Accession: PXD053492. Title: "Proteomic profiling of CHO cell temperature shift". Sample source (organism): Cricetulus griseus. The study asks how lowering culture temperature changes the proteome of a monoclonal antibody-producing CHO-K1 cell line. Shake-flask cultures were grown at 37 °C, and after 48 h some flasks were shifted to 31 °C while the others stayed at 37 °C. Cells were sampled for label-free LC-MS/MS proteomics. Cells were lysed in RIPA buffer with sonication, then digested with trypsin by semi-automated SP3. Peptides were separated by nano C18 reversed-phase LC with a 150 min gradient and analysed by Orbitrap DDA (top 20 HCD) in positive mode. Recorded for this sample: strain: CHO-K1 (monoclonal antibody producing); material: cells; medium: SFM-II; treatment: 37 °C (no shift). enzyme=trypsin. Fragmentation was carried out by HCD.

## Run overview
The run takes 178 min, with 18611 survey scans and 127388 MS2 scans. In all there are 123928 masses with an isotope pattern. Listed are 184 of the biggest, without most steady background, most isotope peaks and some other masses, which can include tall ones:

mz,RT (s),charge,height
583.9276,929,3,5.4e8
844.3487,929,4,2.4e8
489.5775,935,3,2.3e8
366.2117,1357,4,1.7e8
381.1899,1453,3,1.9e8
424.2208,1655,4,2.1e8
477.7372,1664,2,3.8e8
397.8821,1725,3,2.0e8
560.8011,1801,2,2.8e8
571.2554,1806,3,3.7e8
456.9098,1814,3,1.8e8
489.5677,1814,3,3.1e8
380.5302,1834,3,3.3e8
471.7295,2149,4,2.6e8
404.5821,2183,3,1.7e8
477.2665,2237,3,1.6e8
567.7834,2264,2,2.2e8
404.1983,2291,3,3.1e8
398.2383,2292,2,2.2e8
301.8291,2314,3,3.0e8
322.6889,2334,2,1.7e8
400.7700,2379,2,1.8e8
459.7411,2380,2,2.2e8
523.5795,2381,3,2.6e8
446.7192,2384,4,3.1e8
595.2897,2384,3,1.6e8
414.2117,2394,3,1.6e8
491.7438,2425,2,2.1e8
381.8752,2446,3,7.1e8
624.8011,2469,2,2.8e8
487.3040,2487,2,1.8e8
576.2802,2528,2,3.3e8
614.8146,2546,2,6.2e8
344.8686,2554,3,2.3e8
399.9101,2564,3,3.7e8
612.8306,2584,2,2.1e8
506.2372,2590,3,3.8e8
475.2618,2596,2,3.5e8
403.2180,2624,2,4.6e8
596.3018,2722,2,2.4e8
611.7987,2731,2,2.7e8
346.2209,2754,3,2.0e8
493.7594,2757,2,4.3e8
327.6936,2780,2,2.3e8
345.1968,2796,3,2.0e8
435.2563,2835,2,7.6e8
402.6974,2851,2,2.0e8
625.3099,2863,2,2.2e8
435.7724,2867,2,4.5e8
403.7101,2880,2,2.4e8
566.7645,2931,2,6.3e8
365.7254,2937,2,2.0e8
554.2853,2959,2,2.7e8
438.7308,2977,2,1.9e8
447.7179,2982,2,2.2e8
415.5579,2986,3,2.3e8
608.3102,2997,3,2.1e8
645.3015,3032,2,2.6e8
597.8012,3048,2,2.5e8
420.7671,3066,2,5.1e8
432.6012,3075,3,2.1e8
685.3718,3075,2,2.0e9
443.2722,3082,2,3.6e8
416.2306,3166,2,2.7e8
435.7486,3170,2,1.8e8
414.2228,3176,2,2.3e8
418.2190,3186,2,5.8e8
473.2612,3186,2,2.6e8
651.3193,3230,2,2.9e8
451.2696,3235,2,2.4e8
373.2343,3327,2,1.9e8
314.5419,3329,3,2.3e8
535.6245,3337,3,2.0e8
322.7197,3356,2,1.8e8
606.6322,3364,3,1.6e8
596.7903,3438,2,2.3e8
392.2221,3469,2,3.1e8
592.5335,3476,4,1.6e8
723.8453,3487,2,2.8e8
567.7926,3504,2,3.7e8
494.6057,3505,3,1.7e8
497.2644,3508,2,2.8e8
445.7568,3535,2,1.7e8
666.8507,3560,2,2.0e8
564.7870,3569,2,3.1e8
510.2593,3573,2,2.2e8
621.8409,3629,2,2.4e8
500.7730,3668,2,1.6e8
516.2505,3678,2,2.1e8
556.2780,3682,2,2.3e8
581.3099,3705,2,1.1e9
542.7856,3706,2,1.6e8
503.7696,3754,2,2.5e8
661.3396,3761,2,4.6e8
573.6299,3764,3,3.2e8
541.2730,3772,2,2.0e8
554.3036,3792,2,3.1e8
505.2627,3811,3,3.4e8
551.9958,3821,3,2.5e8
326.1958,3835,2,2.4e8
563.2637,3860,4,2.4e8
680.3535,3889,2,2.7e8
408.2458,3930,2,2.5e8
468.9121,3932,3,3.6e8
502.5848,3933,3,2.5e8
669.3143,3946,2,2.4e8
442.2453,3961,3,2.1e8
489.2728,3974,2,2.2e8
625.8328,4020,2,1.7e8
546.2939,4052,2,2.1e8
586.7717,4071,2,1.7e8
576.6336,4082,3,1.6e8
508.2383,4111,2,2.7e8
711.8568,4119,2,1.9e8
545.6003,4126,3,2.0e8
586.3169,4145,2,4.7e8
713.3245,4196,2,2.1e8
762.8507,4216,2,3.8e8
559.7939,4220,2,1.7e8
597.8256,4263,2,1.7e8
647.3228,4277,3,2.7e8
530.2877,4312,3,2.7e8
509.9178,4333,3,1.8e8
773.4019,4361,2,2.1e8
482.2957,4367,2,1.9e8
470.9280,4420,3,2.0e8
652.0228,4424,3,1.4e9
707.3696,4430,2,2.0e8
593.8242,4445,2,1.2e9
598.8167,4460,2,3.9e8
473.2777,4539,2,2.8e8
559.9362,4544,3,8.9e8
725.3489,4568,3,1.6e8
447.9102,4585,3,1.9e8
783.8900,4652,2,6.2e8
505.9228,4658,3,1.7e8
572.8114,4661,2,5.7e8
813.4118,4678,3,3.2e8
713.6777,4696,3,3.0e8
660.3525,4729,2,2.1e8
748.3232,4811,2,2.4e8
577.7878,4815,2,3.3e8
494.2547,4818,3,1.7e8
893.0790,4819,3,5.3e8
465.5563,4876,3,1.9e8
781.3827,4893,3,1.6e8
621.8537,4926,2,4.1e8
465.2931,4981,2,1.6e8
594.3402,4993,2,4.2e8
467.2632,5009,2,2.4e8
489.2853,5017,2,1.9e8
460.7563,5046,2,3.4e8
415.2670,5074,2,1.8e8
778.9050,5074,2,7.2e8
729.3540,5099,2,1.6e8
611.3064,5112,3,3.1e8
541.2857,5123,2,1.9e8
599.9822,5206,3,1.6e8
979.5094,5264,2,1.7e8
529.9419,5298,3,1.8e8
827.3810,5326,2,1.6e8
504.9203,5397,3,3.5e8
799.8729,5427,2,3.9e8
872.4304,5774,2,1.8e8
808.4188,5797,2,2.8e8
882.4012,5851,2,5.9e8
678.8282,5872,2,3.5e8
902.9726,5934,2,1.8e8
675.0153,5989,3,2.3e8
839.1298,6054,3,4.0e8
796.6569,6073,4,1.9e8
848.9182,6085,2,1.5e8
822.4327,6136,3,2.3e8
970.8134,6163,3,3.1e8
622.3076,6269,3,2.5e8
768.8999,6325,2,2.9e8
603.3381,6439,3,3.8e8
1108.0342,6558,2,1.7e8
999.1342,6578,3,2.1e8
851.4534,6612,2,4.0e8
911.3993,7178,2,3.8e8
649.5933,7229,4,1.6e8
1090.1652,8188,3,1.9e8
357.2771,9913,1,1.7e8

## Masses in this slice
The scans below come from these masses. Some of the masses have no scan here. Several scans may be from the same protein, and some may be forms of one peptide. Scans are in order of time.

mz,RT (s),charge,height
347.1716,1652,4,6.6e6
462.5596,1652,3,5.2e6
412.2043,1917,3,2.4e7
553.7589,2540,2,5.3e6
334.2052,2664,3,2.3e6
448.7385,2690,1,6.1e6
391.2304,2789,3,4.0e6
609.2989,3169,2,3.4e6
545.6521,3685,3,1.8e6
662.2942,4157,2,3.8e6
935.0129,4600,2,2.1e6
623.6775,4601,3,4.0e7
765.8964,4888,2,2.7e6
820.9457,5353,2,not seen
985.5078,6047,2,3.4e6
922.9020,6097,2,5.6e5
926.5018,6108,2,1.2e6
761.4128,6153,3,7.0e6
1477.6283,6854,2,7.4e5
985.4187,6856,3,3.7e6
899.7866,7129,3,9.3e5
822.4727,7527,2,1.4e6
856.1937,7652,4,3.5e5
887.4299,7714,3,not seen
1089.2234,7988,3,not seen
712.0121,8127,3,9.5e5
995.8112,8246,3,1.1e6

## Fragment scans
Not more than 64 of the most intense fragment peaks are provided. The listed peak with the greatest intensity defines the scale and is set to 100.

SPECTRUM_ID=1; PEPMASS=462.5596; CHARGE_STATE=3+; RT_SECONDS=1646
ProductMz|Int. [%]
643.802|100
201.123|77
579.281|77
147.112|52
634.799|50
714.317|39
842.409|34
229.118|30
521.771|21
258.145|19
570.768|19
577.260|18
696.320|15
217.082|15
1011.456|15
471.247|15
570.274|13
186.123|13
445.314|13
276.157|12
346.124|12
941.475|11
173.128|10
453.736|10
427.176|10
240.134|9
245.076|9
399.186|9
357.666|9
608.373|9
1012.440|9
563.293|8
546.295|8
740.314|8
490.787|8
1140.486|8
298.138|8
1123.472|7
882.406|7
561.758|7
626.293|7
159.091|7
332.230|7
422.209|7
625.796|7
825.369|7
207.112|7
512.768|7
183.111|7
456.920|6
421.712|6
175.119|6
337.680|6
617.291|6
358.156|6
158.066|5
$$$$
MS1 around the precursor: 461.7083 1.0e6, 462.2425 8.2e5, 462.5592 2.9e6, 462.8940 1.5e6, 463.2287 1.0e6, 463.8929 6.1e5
Call: VEDTVKHDWEK
ID confidence: 0.99
From: Thioredoxin reductase 1, cytoplasmic (A0A8C2M8P0)
Interpreted peaks: 643.802 -> y10++, 201.123 -> a2, 579.281 -> y9++, 147.112 -> y1, 634.799 -> y10-H2O++, 714.317 -> y5, 842.409 -> y6, 229.118 -> b2, 521.771 -> y8++, 258.145 -> y2-H2O, 570.768 -> y9-NH3++, 577.260 -> y4, 696.320 -> y5-H2O, 217.082 -> int(DT), 471.247 -> y7++, 570.274 -> y9-H2O++, 276.157 -> y2, 346.124 -> int(EDT), 941.475 -> y7, 427.176 -> b4-H2O, 245.076 -> int(ED), 357.666 -> y5++, 159.091 -> immonium W, 512.768 -> y8-H2O++, 421.712 -> y6++

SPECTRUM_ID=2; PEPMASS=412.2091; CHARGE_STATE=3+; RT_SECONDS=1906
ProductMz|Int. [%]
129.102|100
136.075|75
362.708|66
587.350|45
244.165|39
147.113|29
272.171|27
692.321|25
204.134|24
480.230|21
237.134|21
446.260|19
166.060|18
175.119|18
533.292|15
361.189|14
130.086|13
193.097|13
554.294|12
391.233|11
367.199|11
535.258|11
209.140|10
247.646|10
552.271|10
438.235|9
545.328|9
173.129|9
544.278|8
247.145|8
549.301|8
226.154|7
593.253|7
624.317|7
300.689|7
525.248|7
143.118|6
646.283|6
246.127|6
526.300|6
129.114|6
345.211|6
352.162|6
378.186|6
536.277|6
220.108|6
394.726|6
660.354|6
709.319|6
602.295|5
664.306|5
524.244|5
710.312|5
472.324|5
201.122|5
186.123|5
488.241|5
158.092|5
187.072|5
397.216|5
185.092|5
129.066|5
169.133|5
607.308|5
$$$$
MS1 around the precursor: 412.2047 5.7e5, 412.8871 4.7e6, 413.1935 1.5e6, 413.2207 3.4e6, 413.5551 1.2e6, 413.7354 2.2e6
Call: KVYYENAYGK
ID confidence: 0.99
From: Thioredoxin reductase 1, cytoplasmic (A0A8C2M8P0)
Interpreted peaks: 129.102 -> y1-H2O, 136.075 -> immonium Y, 147.113 -> y1, 204.134 -> y2, 130.086 -> y1-NH3, 554.294 -> b4, 391.233 -> b3, 367.199 -> y3, 535.258 -> y5-NH3, 552.271 -> y5, 438.235 -> y4, 526.300 -> a4, 536.277 -> b4-H2O, 664.306 -> y6-NH3, 186.123 -> y2-H2O
Looks chimeric with: VKGEYDVTTPK [z=3] - 244.165 -> y2, 345.211 -> y3, 446.260 -> y4, 545.328 -> y5, 660.354 -> y6, 692.321 -> b6

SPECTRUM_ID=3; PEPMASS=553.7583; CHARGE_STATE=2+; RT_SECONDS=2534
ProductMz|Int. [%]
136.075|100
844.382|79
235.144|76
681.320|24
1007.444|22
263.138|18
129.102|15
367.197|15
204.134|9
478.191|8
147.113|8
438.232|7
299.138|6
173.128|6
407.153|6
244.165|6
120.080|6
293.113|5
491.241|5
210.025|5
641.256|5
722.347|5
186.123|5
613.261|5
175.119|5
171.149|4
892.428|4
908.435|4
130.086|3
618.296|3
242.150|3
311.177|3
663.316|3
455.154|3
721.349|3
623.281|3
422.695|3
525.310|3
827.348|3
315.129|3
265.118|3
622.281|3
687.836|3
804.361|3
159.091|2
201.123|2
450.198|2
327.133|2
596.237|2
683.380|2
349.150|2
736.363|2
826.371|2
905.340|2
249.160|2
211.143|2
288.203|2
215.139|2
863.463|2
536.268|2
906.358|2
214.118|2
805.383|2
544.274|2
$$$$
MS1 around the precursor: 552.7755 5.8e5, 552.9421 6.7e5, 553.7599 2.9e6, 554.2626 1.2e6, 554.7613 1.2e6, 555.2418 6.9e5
Against scan 2, the neutral mass is about 128.10 Da lighter. Recurring here: that scan's y1, y2, y3 and y4.
Call: VYYENAYGK
ID confidence: 0.99
From: Thioredoxin reductase 1, cytoplasmic (A0A8C2M8P0)
Interpreted peaks: 136.075 -> immonium Y, 844.382 -> y7, 235.144 -> a2, 681.320 -> y6, 1007.444 -> y8, 263.138 -> b2, 129.102 -> y1-H2O, 367.197 -> y3, 204.134 -> y2, 478.191 -> int(YENA), 147.113 -> y1, 438.232 -> y4, 299.138 -> int(YY-CO), 407.153 -> int(YEN), 293.113 -> int(YE), 186.123 -> y2-H2O, 130.086 -> y1-NH3, 422.695 -> y7++, 827.348 -> y7-NH3, 315.129 -> int(ENA), 265.118 -> int(YE-CO), 327.133 -> int(YY), 349.150 -> int(NAY), 826.371 -> y7-H2O

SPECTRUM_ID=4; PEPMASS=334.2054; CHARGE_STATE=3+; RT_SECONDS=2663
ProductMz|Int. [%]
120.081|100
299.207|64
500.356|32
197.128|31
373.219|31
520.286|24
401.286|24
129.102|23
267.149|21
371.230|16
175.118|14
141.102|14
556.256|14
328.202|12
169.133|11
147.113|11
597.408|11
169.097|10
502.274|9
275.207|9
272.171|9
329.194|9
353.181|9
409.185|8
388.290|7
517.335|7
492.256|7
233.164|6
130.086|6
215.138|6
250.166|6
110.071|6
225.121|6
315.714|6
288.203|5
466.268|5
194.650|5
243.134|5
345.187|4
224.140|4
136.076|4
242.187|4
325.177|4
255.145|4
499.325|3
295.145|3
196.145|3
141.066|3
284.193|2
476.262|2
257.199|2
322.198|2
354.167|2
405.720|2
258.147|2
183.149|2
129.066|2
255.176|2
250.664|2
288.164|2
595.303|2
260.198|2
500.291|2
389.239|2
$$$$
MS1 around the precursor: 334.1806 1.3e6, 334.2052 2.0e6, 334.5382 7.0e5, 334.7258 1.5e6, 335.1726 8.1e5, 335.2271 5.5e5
Call: QLELEIKK
ID confidence: 0.99
From: Charged multivesicular body protein 2B (Chmp2b, A0A3L7HQJ9)
Interpreted peaks: 129.102 -> y1-H2O, 371.230 -> y6-H2O++, 328.202 -> precursor-H2O+++, 147.113 -> y1, 275.207 -> y2, 353.181 -> b3-H2O, 388.290 -> y3, 517.335 -> y4, 130.086 -> y1-NH3, 250.166 -> y4-H2O++, 225.121 -> b2-NH3, 315.714 -> y5++, 466.268 -> b4-H2O, 194.650 -> y3++, 224.140 -> b2-H2O, 499.325 -> y4-H2O, 257.199 -> y2-H2O, 354.167 -> b3-NH3, 595.303 -> b5-H2O

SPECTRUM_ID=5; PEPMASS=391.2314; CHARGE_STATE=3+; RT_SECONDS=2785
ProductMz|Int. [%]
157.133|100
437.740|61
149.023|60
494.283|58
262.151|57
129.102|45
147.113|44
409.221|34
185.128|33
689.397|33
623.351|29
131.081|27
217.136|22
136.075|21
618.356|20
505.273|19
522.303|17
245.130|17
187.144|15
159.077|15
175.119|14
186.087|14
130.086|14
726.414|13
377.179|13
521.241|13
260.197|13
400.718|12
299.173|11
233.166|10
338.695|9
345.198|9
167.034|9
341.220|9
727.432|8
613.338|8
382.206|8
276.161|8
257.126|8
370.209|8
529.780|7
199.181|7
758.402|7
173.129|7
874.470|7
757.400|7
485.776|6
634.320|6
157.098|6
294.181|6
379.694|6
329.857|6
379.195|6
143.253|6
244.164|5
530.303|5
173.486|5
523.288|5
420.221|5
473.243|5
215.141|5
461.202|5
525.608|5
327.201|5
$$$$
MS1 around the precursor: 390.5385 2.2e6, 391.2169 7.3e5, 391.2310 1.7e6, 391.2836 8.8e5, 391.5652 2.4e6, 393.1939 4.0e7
Call: ALLGQALKDSR
ID confidence: 0.99
From: Thioredoxin reductase 1, cytoplasmic (A0A8C2M8P0)
Interpreted peaks: 157.133 -> a2, 437.740 -> y8++, 494.283 -> y9++, 262.151 -> y2, 185.128 -> b2, 689.397 -> y6, 618.356 -> y5, 505.273 -> y4, 175.119 -> y1, 186.087 -> int(GQ), 377.179 -> y3, 400.718 -> y7-NH3++, 299.173 -> int(LGQ), 345.198 -> y6++, 257.126 -> int(GQA), 370.209 -> int(LGQA), 874.470 -> y8, 329.857 -> y9+++

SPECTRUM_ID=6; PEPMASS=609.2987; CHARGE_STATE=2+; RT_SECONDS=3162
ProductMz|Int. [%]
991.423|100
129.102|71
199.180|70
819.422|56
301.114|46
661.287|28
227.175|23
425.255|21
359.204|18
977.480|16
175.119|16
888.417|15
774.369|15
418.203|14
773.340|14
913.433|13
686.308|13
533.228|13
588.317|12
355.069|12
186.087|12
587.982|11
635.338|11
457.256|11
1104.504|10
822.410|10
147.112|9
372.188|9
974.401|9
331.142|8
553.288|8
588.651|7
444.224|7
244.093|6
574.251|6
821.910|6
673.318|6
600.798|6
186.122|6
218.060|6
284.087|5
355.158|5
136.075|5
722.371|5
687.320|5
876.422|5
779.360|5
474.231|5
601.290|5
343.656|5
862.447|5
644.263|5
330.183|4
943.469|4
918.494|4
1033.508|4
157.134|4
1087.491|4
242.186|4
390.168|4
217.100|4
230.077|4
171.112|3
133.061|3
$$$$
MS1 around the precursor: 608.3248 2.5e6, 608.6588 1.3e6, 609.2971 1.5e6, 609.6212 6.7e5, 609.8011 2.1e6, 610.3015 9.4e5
Call: IICNLQDNER
ID confidence: 0.99
From: Thioredoxin reductase 1, cytoplasmic (A0A8C2M8P0)
Interpreted peaks: 991.423 -> y8, 199.180 -> a2, 661.287 -> y5, 227.175 -> b2, 175.119 -> y1, 888.417 -> y7, 774.369 -> y6, 418.203 -> y3, 533.228 -> y4, 1104.504 -> y9, 974.401 -> y8-NH3, 331.142 -> y5++, 444.224 -> b4, 244.093 -> int(QD), 218.060 -> int(CN), 644.263 -> y5-NH3, 330.183 -> b3, 1087.491 -> y9-NH3, 217.100 -> int(IC), 230.077 -> int(DN)

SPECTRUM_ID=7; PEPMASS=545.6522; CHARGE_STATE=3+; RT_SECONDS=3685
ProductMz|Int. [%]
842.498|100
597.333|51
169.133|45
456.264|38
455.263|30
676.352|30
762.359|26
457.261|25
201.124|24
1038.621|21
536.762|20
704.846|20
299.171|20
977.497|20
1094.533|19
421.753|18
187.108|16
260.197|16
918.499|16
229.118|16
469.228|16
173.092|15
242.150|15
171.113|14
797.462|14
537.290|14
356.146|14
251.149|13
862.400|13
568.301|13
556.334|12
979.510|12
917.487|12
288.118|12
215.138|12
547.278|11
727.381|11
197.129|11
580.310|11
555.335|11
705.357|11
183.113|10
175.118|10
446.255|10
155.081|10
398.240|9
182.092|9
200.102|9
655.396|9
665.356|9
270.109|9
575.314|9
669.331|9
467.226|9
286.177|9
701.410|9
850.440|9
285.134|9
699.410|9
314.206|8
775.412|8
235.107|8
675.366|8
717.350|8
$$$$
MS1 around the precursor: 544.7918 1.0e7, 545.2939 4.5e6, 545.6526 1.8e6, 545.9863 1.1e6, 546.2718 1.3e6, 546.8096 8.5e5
Call: VGLQAQPVPEEIVKK
ID confidence: 0.60
Alternatives: something else [0.40]
From: Ankyrin 3, epithelial (A0A8C2QGF2), if the peptide is right
Interpreted peaks: 842.498 -> y7, 597.333 -> b6, 1038.621 -> y9, 299.171 -> int(GLQ), 421.753 -> y7++, 469.228 -> int(PEEI), 356.146 -> int(PEE), 568.301 -> int(PEEIV), 580.310 -> b6-NH3, 398.240 -> b4
Looks chimeric with: IDADKDGFVTEGELK [z=3] - 229.118 -> b2, 260.197 -> y2, 676.352 -> y6, 862.400 -> b8, 979.510 -> y9, 1094.533 -> y10

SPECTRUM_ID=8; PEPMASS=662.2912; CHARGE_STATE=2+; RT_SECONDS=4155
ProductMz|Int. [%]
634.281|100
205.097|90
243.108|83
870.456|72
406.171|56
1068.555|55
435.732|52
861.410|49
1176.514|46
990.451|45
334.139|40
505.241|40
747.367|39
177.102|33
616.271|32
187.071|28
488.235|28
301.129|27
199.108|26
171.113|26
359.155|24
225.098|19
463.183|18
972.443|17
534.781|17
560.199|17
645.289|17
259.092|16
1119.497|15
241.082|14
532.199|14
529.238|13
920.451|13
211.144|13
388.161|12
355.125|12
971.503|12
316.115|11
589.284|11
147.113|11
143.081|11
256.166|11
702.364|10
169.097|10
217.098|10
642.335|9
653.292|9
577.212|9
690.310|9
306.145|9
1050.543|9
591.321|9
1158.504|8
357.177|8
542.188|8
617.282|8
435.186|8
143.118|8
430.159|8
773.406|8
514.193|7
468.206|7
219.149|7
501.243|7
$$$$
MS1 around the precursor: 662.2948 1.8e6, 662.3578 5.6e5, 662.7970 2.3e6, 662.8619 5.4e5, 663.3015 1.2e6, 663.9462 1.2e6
Call: FGEENIEVYHS
ID confidence: 0.99
From: Thioredoxin reductase 1, cytoplasmic (A0A8C2M8P0)
Interpreted peaks: 634.281 -> y5, 205.097 -> b2, 243.108 -> y2, 406.171 -> y3, 861.410 -> y7, 1176.514 -> y10, 990.451 -> y8, 334.139 -> b3, 505.241 -> y4, 747.367 -> y6, 177.102 -> a2, 616.271 -> y5-H2O, 187.071 -> int(GE), 301.129 -> int(YH), 225.098 -> y2-H2O, 463.183 -> b4, 972.443 -> y8-H2O, 560.199 -> b5-NH3, 259.092 -> int(EE), 1119.497 -> y9, 241.082 -> int(EE-H2O), 529.238 -> int(EVYH), 388.161 -> y3-H2O, 316.115 -> int(GEE), 653.292 -> precursor-H2O++, 690.310 -> b6, 306.145 -> a3, 1158.504 -> y10-H2O, 357.177 -> int(ENI), 435.186 -> a4, 430.159 -> int(GEEN)

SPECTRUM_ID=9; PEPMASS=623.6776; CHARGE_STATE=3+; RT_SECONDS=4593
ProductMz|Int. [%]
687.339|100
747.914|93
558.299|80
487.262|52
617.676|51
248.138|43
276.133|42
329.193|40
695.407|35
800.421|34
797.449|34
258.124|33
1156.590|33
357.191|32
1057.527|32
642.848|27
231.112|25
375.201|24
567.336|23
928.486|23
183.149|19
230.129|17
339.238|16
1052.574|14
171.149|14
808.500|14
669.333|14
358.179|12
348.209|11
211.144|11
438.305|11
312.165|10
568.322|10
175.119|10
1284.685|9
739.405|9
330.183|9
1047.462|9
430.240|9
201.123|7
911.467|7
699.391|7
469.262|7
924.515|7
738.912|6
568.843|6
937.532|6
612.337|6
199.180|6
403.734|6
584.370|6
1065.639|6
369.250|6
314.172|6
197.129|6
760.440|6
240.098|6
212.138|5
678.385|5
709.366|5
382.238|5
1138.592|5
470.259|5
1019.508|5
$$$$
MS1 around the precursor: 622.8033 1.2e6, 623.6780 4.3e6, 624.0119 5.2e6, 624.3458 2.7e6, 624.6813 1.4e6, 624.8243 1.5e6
Call: QFVPIKVEQIEAGTPGR
ID confidence: 0.99
From: Thioredoxin reductase 1, cytoplasmic (A0A8C2M8P0)
Interpreted peaks: 687.339 -> y7, 747.914 -> y14++, 558.299 -> y6, 487.262 -> y5, 617.676 -> precursor-H2O+++, 248.138 -> a2, 276.133 -> b2, 329.193 -> y3, 695.407 -> int(PIKVEQ), 800.421 -> y8, 797.449 -> y15++, 258.124 -> b2-H2O, 1156.590 -> y11, 357.191 -> b3-H2O, 1057.527 -> y10, 642.848 -> y12++, 375.201 -> b3, 928.486 -> y9, 183.149 -> int(PI-CO), 339.238 -> int(PIK), 1052.574 -> b9-NH3, 669.333 -> y7-H2O, 358.179 -> b3-NH3, 211.144 -> int(PI), 438.305 -> int(VPIK), 312.165 -> y3-NH3, 175.119 -> y1, 1284.685 -> y12, 739.405 -> y14-NH3++, 430.240 -> y4, 911.467 -> y9-NH3, 699.391 -> y13++, 924.515 -> b8-NH3, 738.912 -> y14-H2O++, 314.172 -> int(IEA), 197.129 -> int(VP), 1138.592 -> y11-H2O, 470.259 -> int(VEQI)

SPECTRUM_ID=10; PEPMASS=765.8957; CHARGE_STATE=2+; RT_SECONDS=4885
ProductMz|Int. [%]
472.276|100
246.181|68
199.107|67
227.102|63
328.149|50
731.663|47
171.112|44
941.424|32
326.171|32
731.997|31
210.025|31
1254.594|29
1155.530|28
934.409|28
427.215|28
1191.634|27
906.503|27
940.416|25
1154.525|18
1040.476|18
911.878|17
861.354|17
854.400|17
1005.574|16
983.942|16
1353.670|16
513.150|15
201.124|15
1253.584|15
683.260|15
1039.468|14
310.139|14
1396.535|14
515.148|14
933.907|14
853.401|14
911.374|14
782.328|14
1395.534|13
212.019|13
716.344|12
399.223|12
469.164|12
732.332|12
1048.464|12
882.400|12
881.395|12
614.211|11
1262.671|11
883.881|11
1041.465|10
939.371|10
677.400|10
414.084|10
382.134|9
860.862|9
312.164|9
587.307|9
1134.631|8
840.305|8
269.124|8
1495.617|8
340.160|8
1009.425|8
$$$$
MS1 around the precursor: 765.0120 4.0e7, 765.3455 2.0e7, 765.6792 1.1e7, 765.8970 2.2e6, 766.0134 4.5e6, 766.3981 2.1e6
Call: GPNAGEVTQGFAAALK
ID confidence: 0.80
Alternatives: something else [0.20]
From: Thioredoxin reductase 1, cytoplasmic (A0A8C2M8P0), if the peptide is right
Interpreted peaks: 1191.634 -> y12, 906.503 -> y9, 1040.476 -> b11-H2O, 854.400 -> b9, 1005.574 -> y10, 1253.584 -> b14-H2O, 1262.671 -> y13, 1041.465 -> b11-NH3, 677.400 -> y7, 312.164 -> a4, 269.124 -> b3, 340.160 -> b4

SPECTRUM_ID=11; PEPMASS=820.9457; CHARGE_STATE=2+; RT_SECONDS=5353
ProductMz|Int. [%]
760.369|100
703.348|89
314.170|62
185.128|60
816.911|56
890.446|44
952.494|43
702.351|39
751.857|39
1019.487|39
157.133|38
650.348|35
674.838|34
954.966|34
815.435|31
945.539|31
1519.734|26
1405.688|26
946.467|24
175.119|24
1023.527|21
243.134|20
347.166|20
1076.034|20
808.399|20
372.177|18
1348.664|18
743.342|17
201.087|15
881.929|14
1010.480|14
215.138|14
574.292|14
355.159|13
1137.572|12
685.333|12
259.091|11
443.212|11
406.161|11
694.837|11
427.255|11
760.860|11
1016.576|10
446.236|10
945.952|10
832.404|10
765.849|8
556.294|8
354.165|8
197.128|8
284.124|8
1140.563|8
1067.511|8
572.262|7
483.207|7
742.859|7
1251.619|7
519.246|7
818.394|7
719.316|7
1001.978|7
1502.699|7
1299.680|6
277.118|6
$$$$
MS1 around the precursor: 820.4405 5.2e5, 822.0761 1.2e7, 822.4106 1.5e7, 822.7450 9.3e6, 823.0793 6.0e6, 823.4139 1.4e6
Call: LLDPGEAPVVPVYSGK
ID confidence: 0.90
From: NFATC2-interacting protein (Nfatc2ip, G3I7M7)
Interpreted peaks: 650.348 -> y6, 945.539 -> y9, 1016.576 -> y10, 1299.680 -> y13

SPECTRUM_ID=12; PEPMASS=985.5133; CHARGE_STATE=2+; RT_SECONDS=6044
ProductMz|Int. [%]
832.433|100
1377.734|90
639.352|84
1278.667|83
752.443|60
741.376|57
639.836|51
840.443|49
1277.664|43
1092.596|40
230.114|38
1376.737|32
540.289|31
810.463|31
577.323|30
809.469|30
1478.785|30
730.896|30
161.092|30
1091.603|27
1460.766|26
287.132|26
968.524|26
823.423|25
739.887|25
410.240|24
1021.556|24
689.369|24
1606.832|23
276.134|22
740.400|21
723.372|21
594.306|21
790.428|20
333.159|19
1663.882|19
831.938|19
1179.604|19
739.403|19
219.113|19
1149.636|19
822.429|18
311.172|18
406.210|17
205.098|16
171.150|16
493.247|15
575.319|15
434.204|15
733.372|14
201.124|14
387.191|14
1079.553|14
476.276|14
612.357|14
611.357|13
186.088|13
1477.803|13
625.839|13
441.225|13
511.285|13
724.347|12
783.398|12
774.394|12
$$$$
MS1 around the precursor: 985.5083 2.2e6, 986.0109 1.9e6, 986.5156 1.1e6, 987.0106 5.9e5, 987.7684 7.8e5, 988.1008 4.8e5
Call: VVGFHVLGPNAGEVTQGFAA
ID confidence: 0.99
From: Thioredoxin reductase 1, cytoplasmic (A0A8C2M8P0)
Interpreted peaks: 639.352 -> b6, 752.443 -> b7, 1277.664 -> b13, 1376.737 -> b14, 540.289 -> b5, 809.469 -> b8, 161.092 -> y2, 1091.603 -> b11, 1460.766 -> b15-NH3, 823.423 -> b17-NH3++, 276.134 -> int(GFA), 333.159 -> int(QGF), 831.938 -> b17++, 739.403 -> b15++, 171.150 -> a2, 493.247 -> y5, 434.204 -> int(TQGF), 387.191 -> int(GEVT), 1477.803 -> b15, 441.225 -> int(VGFH)

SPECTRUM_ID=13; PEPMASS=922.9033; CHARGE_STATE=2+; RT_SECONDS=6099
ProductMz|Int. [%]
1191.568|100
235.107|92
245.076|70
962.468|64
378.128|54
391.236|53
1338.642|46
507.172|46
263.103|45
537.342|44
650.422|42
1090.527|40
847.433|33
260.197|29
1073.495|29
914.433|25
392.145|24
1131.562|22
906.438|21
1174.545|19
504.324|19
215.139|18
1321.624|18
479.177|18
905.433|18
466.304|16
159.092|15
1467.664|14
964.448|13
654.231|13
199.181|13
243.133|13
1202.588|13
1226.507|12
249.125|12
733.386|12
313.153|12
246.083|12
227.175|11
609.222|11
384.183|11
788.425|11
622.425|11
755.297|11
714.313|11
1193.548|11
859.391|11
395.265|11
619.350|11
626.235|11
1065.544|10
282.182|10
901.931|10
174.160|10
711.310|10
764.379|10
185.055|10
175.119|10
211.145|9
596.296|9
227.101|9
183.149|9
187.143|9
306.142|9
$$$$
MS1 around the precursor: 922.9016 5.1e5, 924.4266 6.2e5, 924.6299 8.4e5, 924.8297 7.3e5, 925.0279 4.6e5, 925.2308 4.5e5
Call: DFDEFTQDNNDIMLK
ID confidence: 0.99
From: Bromodomain adjacent to zinc finger domain protein 1A (H671_5g14938, A0A061I383)
Interpreted peaks: 1191.568 -> y10, 235.107 -> a2, 245.076 -> int(DE), 962.468 -> y8, 378.128 -> b3, 391.236 -> y3, 1338.642 -> y11, 507.172 -> b4, 263.103 -> b2, 1090.527 -> y9, 847.433 -> y7, 260.197 -> y2, 1073.495 -> y9-NH3, 392.145 -> int(FDE), 1174.545 -> y10-NH3, 504.324 -> y4, 1321.624 -> y11-NH3, 479.177 -> a4, 1467.664 -> y12, 654.231 -> b5, 249.125 -> int(FT), 733.386 -> y6, 755.297 -> b6, 619.350 -> y5, 596.296 -> y10++

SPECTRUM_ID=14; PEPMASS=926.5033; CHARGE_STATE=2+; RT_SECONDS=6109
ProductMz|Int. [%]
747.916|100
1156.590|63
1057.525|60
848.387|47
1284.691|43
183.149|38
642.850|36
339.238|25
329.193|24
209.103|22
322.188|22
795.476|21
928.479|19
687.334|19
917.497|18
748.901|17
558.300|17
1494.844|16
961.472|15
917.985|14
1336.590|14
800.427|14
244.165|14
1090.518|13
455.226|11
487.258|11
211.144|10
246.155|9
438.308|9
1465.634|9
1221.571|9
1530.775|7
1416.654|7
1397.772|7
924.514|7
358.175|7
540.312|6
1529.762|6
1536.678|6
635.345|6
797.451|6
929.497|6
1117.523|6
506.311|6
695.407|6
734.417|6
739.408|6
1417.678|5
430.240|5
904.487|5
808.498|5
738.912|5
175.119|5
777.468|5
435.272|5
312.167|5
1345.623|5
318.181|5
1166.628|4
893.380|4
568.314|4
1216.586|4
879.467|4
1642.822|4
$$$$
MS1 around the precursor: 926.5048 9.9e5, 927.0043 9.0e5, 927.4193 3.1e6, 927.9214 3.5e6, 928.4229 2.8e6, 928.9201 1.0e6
Relative to scan 9, the neutral mass is about 17.02 Da lighter. Recurring here: that scan's y8, y9, y10, y11, y12, y12++, y14++ and y15++. Shifted by that mass: scan 9's b3 to 358.175.
Call: (pyro)-QFVPIKVEQIEAGTPGR
ID confidence: 0.99
From: Thioredoxin reductase 1, cytoplasmic (A0A8C2M8P0)
Interpreted peaks: 747.916 -> y14++, 1156.590 -> y11, 1057.525 -> y10, 1284.691 -> y12, 183.149 -> int(PI-CO), 642.850 -> y12++, 339.238 -> int(PIK), 329.193 -> y3, 795.476 -> b7, 928.479 -> y9, 687.334 -> y7, 917.497 -> precursor-H2O++, 558.300 -> y6, 1494.844 -> y14, 917.985 -> precursor-NH3++, 800.427 -> y8, 455.226 -> b4, 487.258 -> y5, 211.144 -> int(PI), 438.308 -> int(VPIK), 1397.772 -> y13, 924.514 -> b8, 358.175 -> b3, 797.451 -> y15++, 695.407 -> int(PIKVEQ), 739.408 -> y14-NH3++, 430.240 -> y4, 738.912 -> y14-H2O++, 175.119 -> y1, 777.468 -> b7-H2O, 312.167 -> y3-NH3, 568.314 -> b5
Looks chimeric with: VAFAEDMELPENFDAR [z=2] - 246.155 -> y2, 318.181 -> b3, 848.387 -> y7, 961.472 -> y8, 1090.518 -> y9, 1336.590 -> y11

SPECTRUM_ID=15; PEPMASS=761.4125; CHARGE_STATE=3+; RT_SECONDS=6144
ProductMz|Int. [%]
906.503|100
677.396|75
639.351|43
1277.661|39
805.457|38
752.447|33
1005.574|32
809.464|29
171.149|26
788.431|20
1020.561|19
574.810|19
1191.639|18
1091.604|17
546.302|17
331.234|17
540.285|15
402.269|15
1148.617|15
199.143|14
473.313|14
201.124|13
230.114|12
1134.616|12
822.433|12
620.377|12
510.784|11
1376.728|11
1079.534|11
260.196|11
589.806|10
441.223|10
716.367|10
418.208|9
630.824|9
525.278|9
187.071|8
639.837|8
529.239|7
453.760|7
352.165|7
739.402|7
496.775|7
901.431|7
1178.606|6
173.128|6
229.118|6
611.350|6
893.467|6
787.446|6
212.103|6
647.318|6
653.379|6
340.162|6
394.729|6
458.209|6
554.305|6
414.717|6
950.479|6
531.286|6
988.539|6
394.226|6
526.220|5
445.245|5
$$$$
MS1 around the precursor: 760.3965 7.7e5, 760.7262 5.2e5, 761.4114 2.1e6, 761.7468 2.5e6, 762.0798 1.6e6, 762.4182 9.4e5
Against scan 12, the neutral mass is about 312.20 Da heavier. Recurring here: scan 12's b5, b6, b7, b8, b11, b13, b14 and b15++. Moved by the same mass: scan 12's y5 to 805.457 (y8 here).
Call: VVGFHVLGPNAGEVTQGFAAALK
ID confidence: 0.99
From: Thioredoxin reductase 1, cytoplasmic (A0A8C2M8P0)
Interpreted peaks: 906.503 -> b9, 677.396 -> y7, 639.351 -> b6, 1277.661 -> b13, 805.457 -> y8, 752.447 -> b7, 1005.574 -> y10, 809.464 -> b8, 171.149 -> a2, 788.431 -> y8-NH3, 1020.561 -> b10, 574.810 -> b12++, 1191.639 -> y12, 1091.604 -> b11, 546.302 -> b11++, 331.234 -> y3, 540.285 -> b5, 402.269 -> y4, 1148.617 -> b12, 199.143 -> b2, 473.313 -> y5, 201.124 -> int(VT), 230.114 -> int(TQ), 1134.616 -> y11, 822.433 -> y17++, 620.377 -> y6, 510.784 -> b10++, 1376.728 -> b14, 260.196 -> y2, 441.223 -> int(VGFH), 630.824 -> b13-NH3++, 187.071 -> int(GE), 453.760 -> b9++, 739.402 -> b15++, 173.128 -> int(VT-CO), 229.118 -> int(EV), 212.103 -> int(PN), 340.162 -> int(GPNA), 988.539 -> y10-NH3, 445.245 -> y9-NH3++

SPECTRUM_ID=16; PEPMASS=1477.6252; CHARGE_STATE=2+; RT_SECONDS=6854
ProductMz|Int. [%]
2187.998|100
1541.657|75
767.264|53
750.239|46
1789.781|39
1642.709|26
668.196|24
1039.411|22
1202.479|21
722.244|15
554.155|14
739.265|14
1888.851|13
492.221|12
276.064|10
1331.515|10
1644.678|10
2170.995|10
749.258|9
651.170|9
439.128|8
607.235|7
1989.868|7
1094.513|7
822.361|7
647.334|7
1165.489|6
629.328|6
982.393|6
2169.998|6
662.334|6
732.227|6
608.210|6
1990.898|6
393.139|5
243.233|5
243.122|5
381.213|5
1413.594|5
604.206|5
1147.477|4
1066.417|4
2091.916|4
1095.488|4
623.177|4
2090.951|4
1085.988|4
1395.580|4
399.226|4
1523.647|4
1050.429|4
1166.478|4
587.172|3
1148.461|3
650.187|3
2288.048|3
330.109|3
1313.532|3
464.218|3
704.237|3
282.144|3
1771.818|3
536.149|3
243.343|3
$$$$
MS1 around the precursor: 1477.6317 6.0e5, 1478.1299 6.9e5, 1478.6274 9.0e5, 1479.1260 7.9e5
Call: C(cam)DYDNVPTTVFTPLEYGC(cam)C(cam)GLSEEK
ID confidence: 0.99
From: Thioredoxin reductase 1, cytoplasmic (A0A8C2M8P0)
Interpreted peaks: 2187.998 -> y19, 1541.657 -> y13, 767.264 -> b6, 750.239 -> b6-NH3, 1789.781 -> y15, 1642.709 -> y14, 668.196 -> b5, 1039.411 -> y9, 1202.479 -> y10, 554.155 -> b4, 739.265 -> a6, 1888.851 -> y16, 492.221 -> y4, 276.064 -> b2, 1331.515 -> y11, 2170.995 -> y19-NH3, 749.258 -> b6-H2O, 651.170 -> b5-NH3, 439.128 -> b3, 1989.868 -> y17, 1094.513 -> y19++, 822.361 -> y7, 647.334 -> int(PTTVFT), 1165.489 -> b10, 982.393 -> y8, 2169.998 -> y19-H2O, 662.334 -> y6, 393.139 -> int(YDN), 1413.594 -> b12, 1147.477 -> b10-H2O, 1066.417 -> b9, 2090.951 -> y18, 1085.988 -> y19-NH3++, 1395.580 -> b12-H2O, 1523.647 -> y13-H2O, 1148.461 -> b10-NH3, 650.187 -> b5-H2O, 1313.532 -> y11-H2O, 536.149 -> b4-H2O

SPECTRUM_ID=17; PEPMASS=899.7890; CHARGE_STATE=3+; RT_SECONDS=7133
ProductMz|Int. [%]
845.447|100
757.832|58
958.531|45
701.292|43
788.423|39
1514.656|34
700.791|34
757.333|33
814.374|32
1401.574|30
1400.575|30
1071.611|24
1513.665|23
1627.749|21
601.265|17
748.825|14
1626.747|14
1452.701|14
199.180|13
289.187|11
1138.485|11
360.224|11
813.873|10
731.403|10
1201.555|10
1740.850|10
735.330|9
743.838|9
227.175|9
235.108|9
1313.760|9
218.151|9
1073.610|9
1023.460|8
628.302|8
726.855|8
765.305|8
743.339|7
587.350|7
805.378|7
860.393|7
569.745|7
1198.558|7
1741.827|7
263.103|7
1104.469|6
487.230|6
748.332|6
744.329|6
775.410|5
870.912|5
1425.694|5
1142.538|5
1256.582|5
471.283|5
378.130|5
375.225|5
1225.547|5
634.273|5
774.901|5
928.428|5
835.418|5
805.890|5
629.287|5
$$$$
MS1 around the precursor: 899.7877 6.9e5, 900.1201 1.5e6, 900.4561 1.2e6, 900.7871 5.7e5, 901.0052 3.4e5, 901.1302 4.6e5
Call: GSEGRPEFYDFDLIIIGGGSGGLAAAK
ID confidence: 0.99
From: Thioredoxin reductase 1, cytoplasmic (A0A8C2M8P0)
Interpreted peaks: 845.447 -> y11, 757.832 -> b13++ isotope, 958.531 -> y12, 701.292 -> b12++ isotope, 788.423 -> y10, 1514.656 -> b13 isotope, 700.791 -> b12++, 757.333 -> b13++, 1401.574 -> b12 isotope, 1400.575 -> b12, 1071.611 -> y13, 1513.665 -> b13, 1627.749 -> b14 isotope, 748.825 -> b13-NH3++, 1626.747 -> b14, 199.180 -> int(LI-CO), 289.187 -> y3, 1138.485 -> b10, 360.224 -> y4, 813.873 -> b14++, 731.403 -> y9, 227.175 -> int(LI), 235.108 -> b5-H2O++, 218.151 -> y2, 1023.460 -> b9, 587.350 -> y7, 860.393 -> b8, 569.745 -> b10++, 263.103 -> int(DF), 487.230 -> b5, 748.332 -> b13-H2O++, 378.130 -> int(DFD), 634.273 -> b11-H2O++

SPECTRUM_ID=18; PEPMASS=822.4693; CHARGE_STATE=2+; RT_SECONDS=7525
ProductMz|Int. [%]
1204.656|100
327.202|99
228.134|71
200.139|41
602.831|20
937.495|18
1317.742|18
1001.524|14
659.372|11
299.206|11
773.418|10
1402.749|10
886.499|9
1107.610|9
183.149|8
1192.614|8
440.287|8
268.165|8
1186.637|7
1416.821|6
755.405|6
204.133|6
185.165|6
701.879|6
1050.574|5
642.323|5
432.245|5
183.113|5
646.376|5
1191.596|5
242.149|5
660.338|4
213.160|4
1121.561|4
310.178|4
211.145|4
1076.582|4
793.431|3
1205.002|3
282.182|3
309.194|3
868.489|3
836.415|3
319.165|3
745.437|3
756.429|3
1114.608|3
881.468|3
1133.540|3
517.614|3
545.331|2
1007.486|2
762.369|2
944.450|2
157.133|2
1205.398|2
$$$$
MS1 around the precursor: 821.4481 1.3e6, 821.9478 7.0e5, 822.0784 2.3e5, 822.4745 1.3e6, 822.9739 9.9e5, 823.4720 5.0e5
Call: NLVLPGIGSFTIIDGK
ID confidence: 0.99
From: NEDD8-activating enzyme E1 regulatory subunit (Nae1, A0A9J7FJL3)
Interpreted peaks: 1204.656 -> y12, 327.202 -> b3, 228.134 -> b2, 200.139 -> a2, 602.831 -> y12++, 937.495 -> y9, 1317.742 -> y13, 659.372 -> y13++, 299.206 -> a3, 1107.610 -> y11, 183.149 -> int(LP-CO), 440.287 -> b4, 268.165 -> int(LPG), 1186.637 -> y12-H2O, 1416.821 -> y14, 204.133 -> y2, 185.165 -> int(LV-CO), 1050.574 -> y10, 432.245 -> y4, 646.376 -> y6, 213.160 -> int(LV), 310.178 -> b3-NH3, 211.145 -> int(LP), 309.194 -> b3-H2O, 319.165 -> y3, 545.331 -> y5

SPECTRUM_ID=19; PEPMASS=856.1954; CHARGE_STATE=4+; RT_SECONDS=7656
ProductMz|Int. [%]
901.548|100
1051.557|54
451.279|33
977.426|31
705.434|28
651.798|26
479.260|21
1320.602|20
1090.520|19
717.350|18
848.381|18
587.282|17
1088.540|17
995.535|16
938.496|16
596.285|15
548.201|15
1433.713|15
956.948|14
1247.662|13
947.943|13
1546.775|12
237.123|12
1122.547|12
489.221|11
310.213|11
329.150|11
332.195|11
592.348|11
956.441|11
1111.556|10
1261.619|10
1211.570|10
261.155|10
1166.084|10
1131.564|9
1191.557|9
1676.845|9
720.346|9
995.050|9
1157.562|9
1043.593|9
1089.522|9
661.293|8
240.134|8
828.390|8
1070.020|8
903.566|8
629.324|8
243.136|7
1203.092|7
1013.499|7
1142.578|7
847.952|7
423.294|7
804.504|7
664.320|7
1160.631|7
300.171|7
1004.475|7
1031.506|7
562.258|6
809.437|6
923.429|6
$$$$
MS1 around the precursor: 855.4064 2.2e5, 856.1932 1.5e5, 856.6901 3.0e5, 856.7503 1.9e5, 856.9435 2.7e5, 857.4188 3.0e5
Call: RFEETGQELTELLEEEKLSC(cam)VPVLIFANK
ID confidence: 0.99
From: ADP-ribosylation factor-like protein 3 (Arl3, G3I757)
Interpreted peaks: 901.548 -> y8, 451.279 -> y8++, 977.426 -> b8, 705.434 -> y6, 651.798 -> b11-H2O++, 479.260 -> y4, 1320.602 -> b11, 1090.520 -> b9, 717.350 -> b12++, 848.381 -> b7, 587.282 -> b10-H2O++, 938.496 -> y16++, 596.285 -> b10++, 1433.713 -> b12, 1247.662 -> y11, 1546.775 -> b13, 1122.547 -> b19-H2O++, 489.221 -> b8++, 310.213 -> int(PVL), 332.195 -> y3, 592.348 -> y5, 1211.570 -> b20++, 261.155 -> y2, 1131.564 -> b19++, 1191.557 -> b10, 995.050 -> y17++, 240.134 -> y4++, 423.294 -> int(PVLI), 804.504 -> y7, 1160.631 -> y10, 1031.506 -> b17++, 562.258 -> b4

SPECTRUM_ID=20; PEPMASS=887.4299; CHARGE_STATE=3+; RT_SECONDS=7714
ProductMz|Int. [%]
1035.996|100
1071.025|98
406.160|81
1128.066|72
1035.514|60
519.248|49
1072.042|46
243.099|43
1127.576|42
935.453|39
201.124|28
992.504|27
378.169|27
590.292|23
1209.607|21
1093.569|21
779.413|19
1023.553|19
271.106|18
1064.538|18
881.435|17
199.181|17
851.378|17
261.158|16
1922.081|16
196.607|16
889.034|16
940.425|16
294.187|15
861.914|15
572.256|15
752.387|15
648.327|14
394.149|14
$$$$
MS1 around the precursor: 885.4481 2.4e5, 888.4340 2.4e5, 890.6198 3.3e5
Call: none found

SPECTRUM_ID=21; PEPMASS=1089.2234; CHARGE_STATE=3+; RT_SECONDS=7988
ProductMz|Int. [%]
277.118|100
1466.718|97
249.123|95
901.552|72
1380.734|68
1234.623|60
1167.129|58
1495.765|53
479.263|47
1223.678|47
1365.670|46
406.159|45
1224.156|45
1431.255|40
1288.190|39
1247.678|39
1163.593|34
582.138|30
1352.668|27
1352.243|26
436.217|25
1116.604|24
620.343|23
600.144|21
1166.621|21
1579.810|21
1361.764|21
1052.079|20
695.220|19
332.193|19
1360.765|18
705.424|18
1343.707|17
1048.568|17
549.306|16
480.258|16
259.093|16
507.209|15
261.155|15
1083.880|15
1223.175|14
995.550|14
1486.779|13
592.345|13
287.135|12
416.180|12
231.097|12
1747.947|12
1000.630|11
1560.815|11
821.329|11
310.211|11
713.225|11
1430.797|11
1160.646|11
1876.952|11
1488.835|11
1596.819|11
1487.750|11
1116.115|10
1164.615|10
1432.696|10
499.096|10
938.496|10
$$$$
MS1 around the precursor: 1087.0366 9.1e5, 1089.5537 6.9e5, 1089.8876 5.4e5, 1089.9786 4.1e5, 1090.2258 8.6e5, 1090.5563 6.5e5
Against scan 19, the neutral mass is about 156.10 Da lighter. Recurring here: that scan's y3, y4, y5, y6, y8, y10, y11 and y16++. Shifted by that mass: scan 19's b4 to 406.159 (b3 here), b8 to 821.329 (b7 here).
Call: FEETGQELTELLEEEKLSC(cam)VPVLIFANK
ID confidence: 0.99
From: ADP-ribosylation factor-like protein 3 (Arl3, G3I757)
Interpreted peaks: 277.118 -> b2, 249.123 -> a2, 901.552 -> y8, 479.263 -> y4, 406.159 -> b3, 1247.678 -> y11, 1166.621 -> y20++, 1361.764 -> y12 isotope, 332.193 -> y3, 1360.765 -> y12, 705.424 -> y6, 507.209 -> b4, 261.155 -> y2, 1223.175 -> y21++, 1486.779 -> y26-NH3++, 592.345 -> y5, 287.135 -> int(TGQ), 416.180 -> int(ETGQ), 1000.630 -> y9, 821.329 -> b7, 310.211 -> int(PVL), 1160.646 -> y10, 1488.835 -> y13, 1116.115 -> y19++, 938.496 -> y16++

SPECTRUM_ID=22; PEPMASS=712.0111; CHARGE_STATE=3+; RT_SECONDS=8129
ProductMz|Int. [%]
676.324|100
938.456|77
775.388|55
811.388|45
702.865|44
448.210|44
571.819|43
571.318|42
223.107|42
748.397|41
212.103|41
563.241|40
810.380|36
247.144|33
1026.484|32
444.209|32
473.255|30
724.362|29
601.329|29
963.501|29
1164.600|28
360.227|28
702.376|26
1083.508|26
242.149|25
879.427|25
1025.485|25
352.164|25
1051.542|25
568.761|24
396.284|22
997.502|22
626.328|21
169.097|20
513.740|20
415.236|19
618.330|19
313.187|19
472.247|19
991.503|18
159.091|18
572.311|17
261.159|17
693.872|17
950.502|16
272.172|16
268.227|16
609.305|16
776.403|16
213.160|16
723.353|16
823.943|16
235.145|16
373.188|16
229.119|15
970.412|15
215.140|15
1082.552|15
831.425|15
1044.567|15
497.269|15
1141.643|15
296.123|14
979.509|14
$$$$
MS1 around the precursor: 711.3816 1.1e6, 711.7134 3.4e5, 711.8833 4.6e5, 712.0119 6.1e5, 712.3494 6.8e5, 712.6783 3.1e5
Call: SYFENTDILIYVIDSADR
ID confidence: 0.90
From: ADP-ribosylation factor-like protein 3 (Arl3, G3I757)
Interpreted peaks: 676.324 -> y6, 938.456 -> y8, 775.388 -> y7, 448.210 -> y4, 223.107 -> a2, 563.241 -> y5, 444.209 -> int(NTDI), 1083.508 -> b9, 1051.542 -> y9, 970.412 -> b8

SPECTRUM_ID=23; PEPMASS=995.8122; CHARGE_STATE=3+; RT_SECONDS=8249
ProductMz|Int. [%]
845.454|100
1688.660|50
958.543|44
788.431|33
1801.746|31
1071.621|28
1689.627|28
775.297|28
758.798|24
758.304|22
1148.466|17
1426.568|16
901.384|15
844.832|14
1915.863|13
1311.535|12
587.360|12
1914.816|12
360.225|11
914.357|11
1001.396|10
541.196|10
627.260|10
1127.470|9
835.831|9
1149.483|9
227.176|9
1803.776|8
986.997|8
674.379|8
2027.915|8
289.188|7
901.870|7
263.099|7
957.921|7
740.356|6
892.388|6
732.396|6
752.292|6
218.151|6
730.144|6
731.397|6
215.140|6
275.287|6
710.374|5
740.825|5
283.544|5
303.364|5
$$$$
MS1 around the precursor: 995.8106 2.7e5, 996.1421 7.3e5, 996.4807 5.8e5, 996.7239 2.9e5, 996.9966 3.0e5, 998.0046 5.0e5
Call: unidentified

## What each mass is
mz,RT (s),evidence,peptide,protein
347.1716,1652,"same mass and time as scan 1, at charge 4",VEDTVKHDWEK,"Thioredoxin reductase 1, cytoplasmic (A0A8C2M8P0)"
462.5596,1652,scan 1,VEDTVKHDWEK,"Thioredoxin reductase 1, cytoplasmic (A0A8C2M8P0)"
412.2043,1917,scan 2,KVYYENAYGK,"Thioredoxin reductase 1, cytoplasmic (A0A8C2M8P0)"
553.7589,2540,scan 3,VYYENAYGK,"Thioredoxin reductase 1, cytoplasmic (A0A8C2M8P0)"
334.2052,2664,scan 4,QLELEIKK,Chmp2b
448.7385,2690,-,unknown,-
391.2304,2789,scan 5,ALLGQALKDSR,"Thioredoxin reductase 1, cytoplasmic (A0A8C2M8P0)"
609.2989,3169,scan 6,IICNLQDNER,"Thioredoxin reductase 1, cytoplasmic (A0A8C2M8P0)"
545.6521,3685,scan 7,VGLQAQPVPEEIVKK (uncertain),"Ankyrin 3, epithelial (A0A8C2QGF2), if the peptide is right"
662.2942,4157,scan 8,FGEENIEVYHS,"Thioredoxin reductase 1, cytoplasmic (A0A8C2M8P0)"
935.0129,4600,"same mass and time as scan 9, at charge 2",QFVPIKVEQIEAGTPGR,"Thioredoxin reductase 1, cytoplasmic (A0A8C2M8P0)"
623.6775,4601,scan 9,QFVPIKVEQIEAGTPGR,"Thioredoxin reductase 1, cytoplasmic (A0A8C2M8P0)"
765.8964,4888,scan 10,GPNAGEVTQGFAAALK (uncertain),"Thioredoxin reductase 1, cytoplasmic (A0A8C2M8P0), if the peptide is right"
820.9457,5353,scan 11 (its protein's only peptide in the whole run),LLDPGEAPVVPVYSGK,Nfatc2ip (rests on one peptide)
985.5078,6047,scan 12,VVGFHVLGPNAGEVTQGFAA,"Thioredoxin reductase 1, cytoplasmic (A0A8C2M8P0)"
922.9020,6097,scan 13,DFDEFTQDNNDIMLK,Bromodomain adjacent to zinc finger domain protein 1A (A0A061I383)
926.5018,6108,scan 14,(pyro)-QFVPIKVEQIEAGTPGR,"Thioredoxin reductase 1, cytoplasmic (A0A8C2M8P0)"
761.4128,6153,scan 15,VVGFHVLGPNAGEVTQGFAAALK,"Thioredoxin reductase 1, cytoplasmic (A0A8C2M8P0)"
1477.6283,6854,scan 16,C(cam)DYDNVPTTVFTPLEYGC(cam)C(cam)GLSEEK,"Thioredoxin reductase 1, cytoplasmic (A0A8C2M8P0)"
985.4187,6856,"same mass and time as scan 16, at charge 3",C(cam)DYDNVPTTVFTPLEYGC(cam)C(cam)GLSEEK,"Thioredoxin reductase 1, cytoplasmic (A0A8C2M8P0)"
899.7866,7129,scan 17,GSEGRPEFYDFDLIIIGGGSGGLAAAK,"Thioredoxin reductase 1, cytoplasmic (A0A8C2M8P0)"
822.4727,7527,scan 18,NLVLPGIGSFTIIDGK,Nae1
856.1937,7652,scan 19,RFEETGQELTELLEEEKLSC(cam)VPVLIFANK,Arl3
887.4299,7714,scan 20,unknown,-
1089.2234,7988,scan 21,FEETGQELTELLEEEKLSC(cam)VPVLIFANK,Arl3
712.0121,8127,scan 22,SYFENTDILIYVIDSADR,Arl3
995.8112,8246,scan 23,unknown,-

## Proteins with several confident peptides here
- Scans 1, 2, 3, 5, 6, 8, 9, 12, 14, 15, 16 and 17: 11 peptides of Thioredoxin reductase 1, cytoplasmic (A0A8C2M8P0). These scans cover residues 141-167, 212-222, 228-238, 262-271, 388-404, 503-527, 532-542 and 563-595 of its 635 residues. Scan 10 may belong here too.
- Scans 19, 21 and 22: 3 peptides of ADP-ribosylation factor-like protein 3 (Arl3, G3I757). These scans cover residues 80-97 and 99-127 of its 182 residues.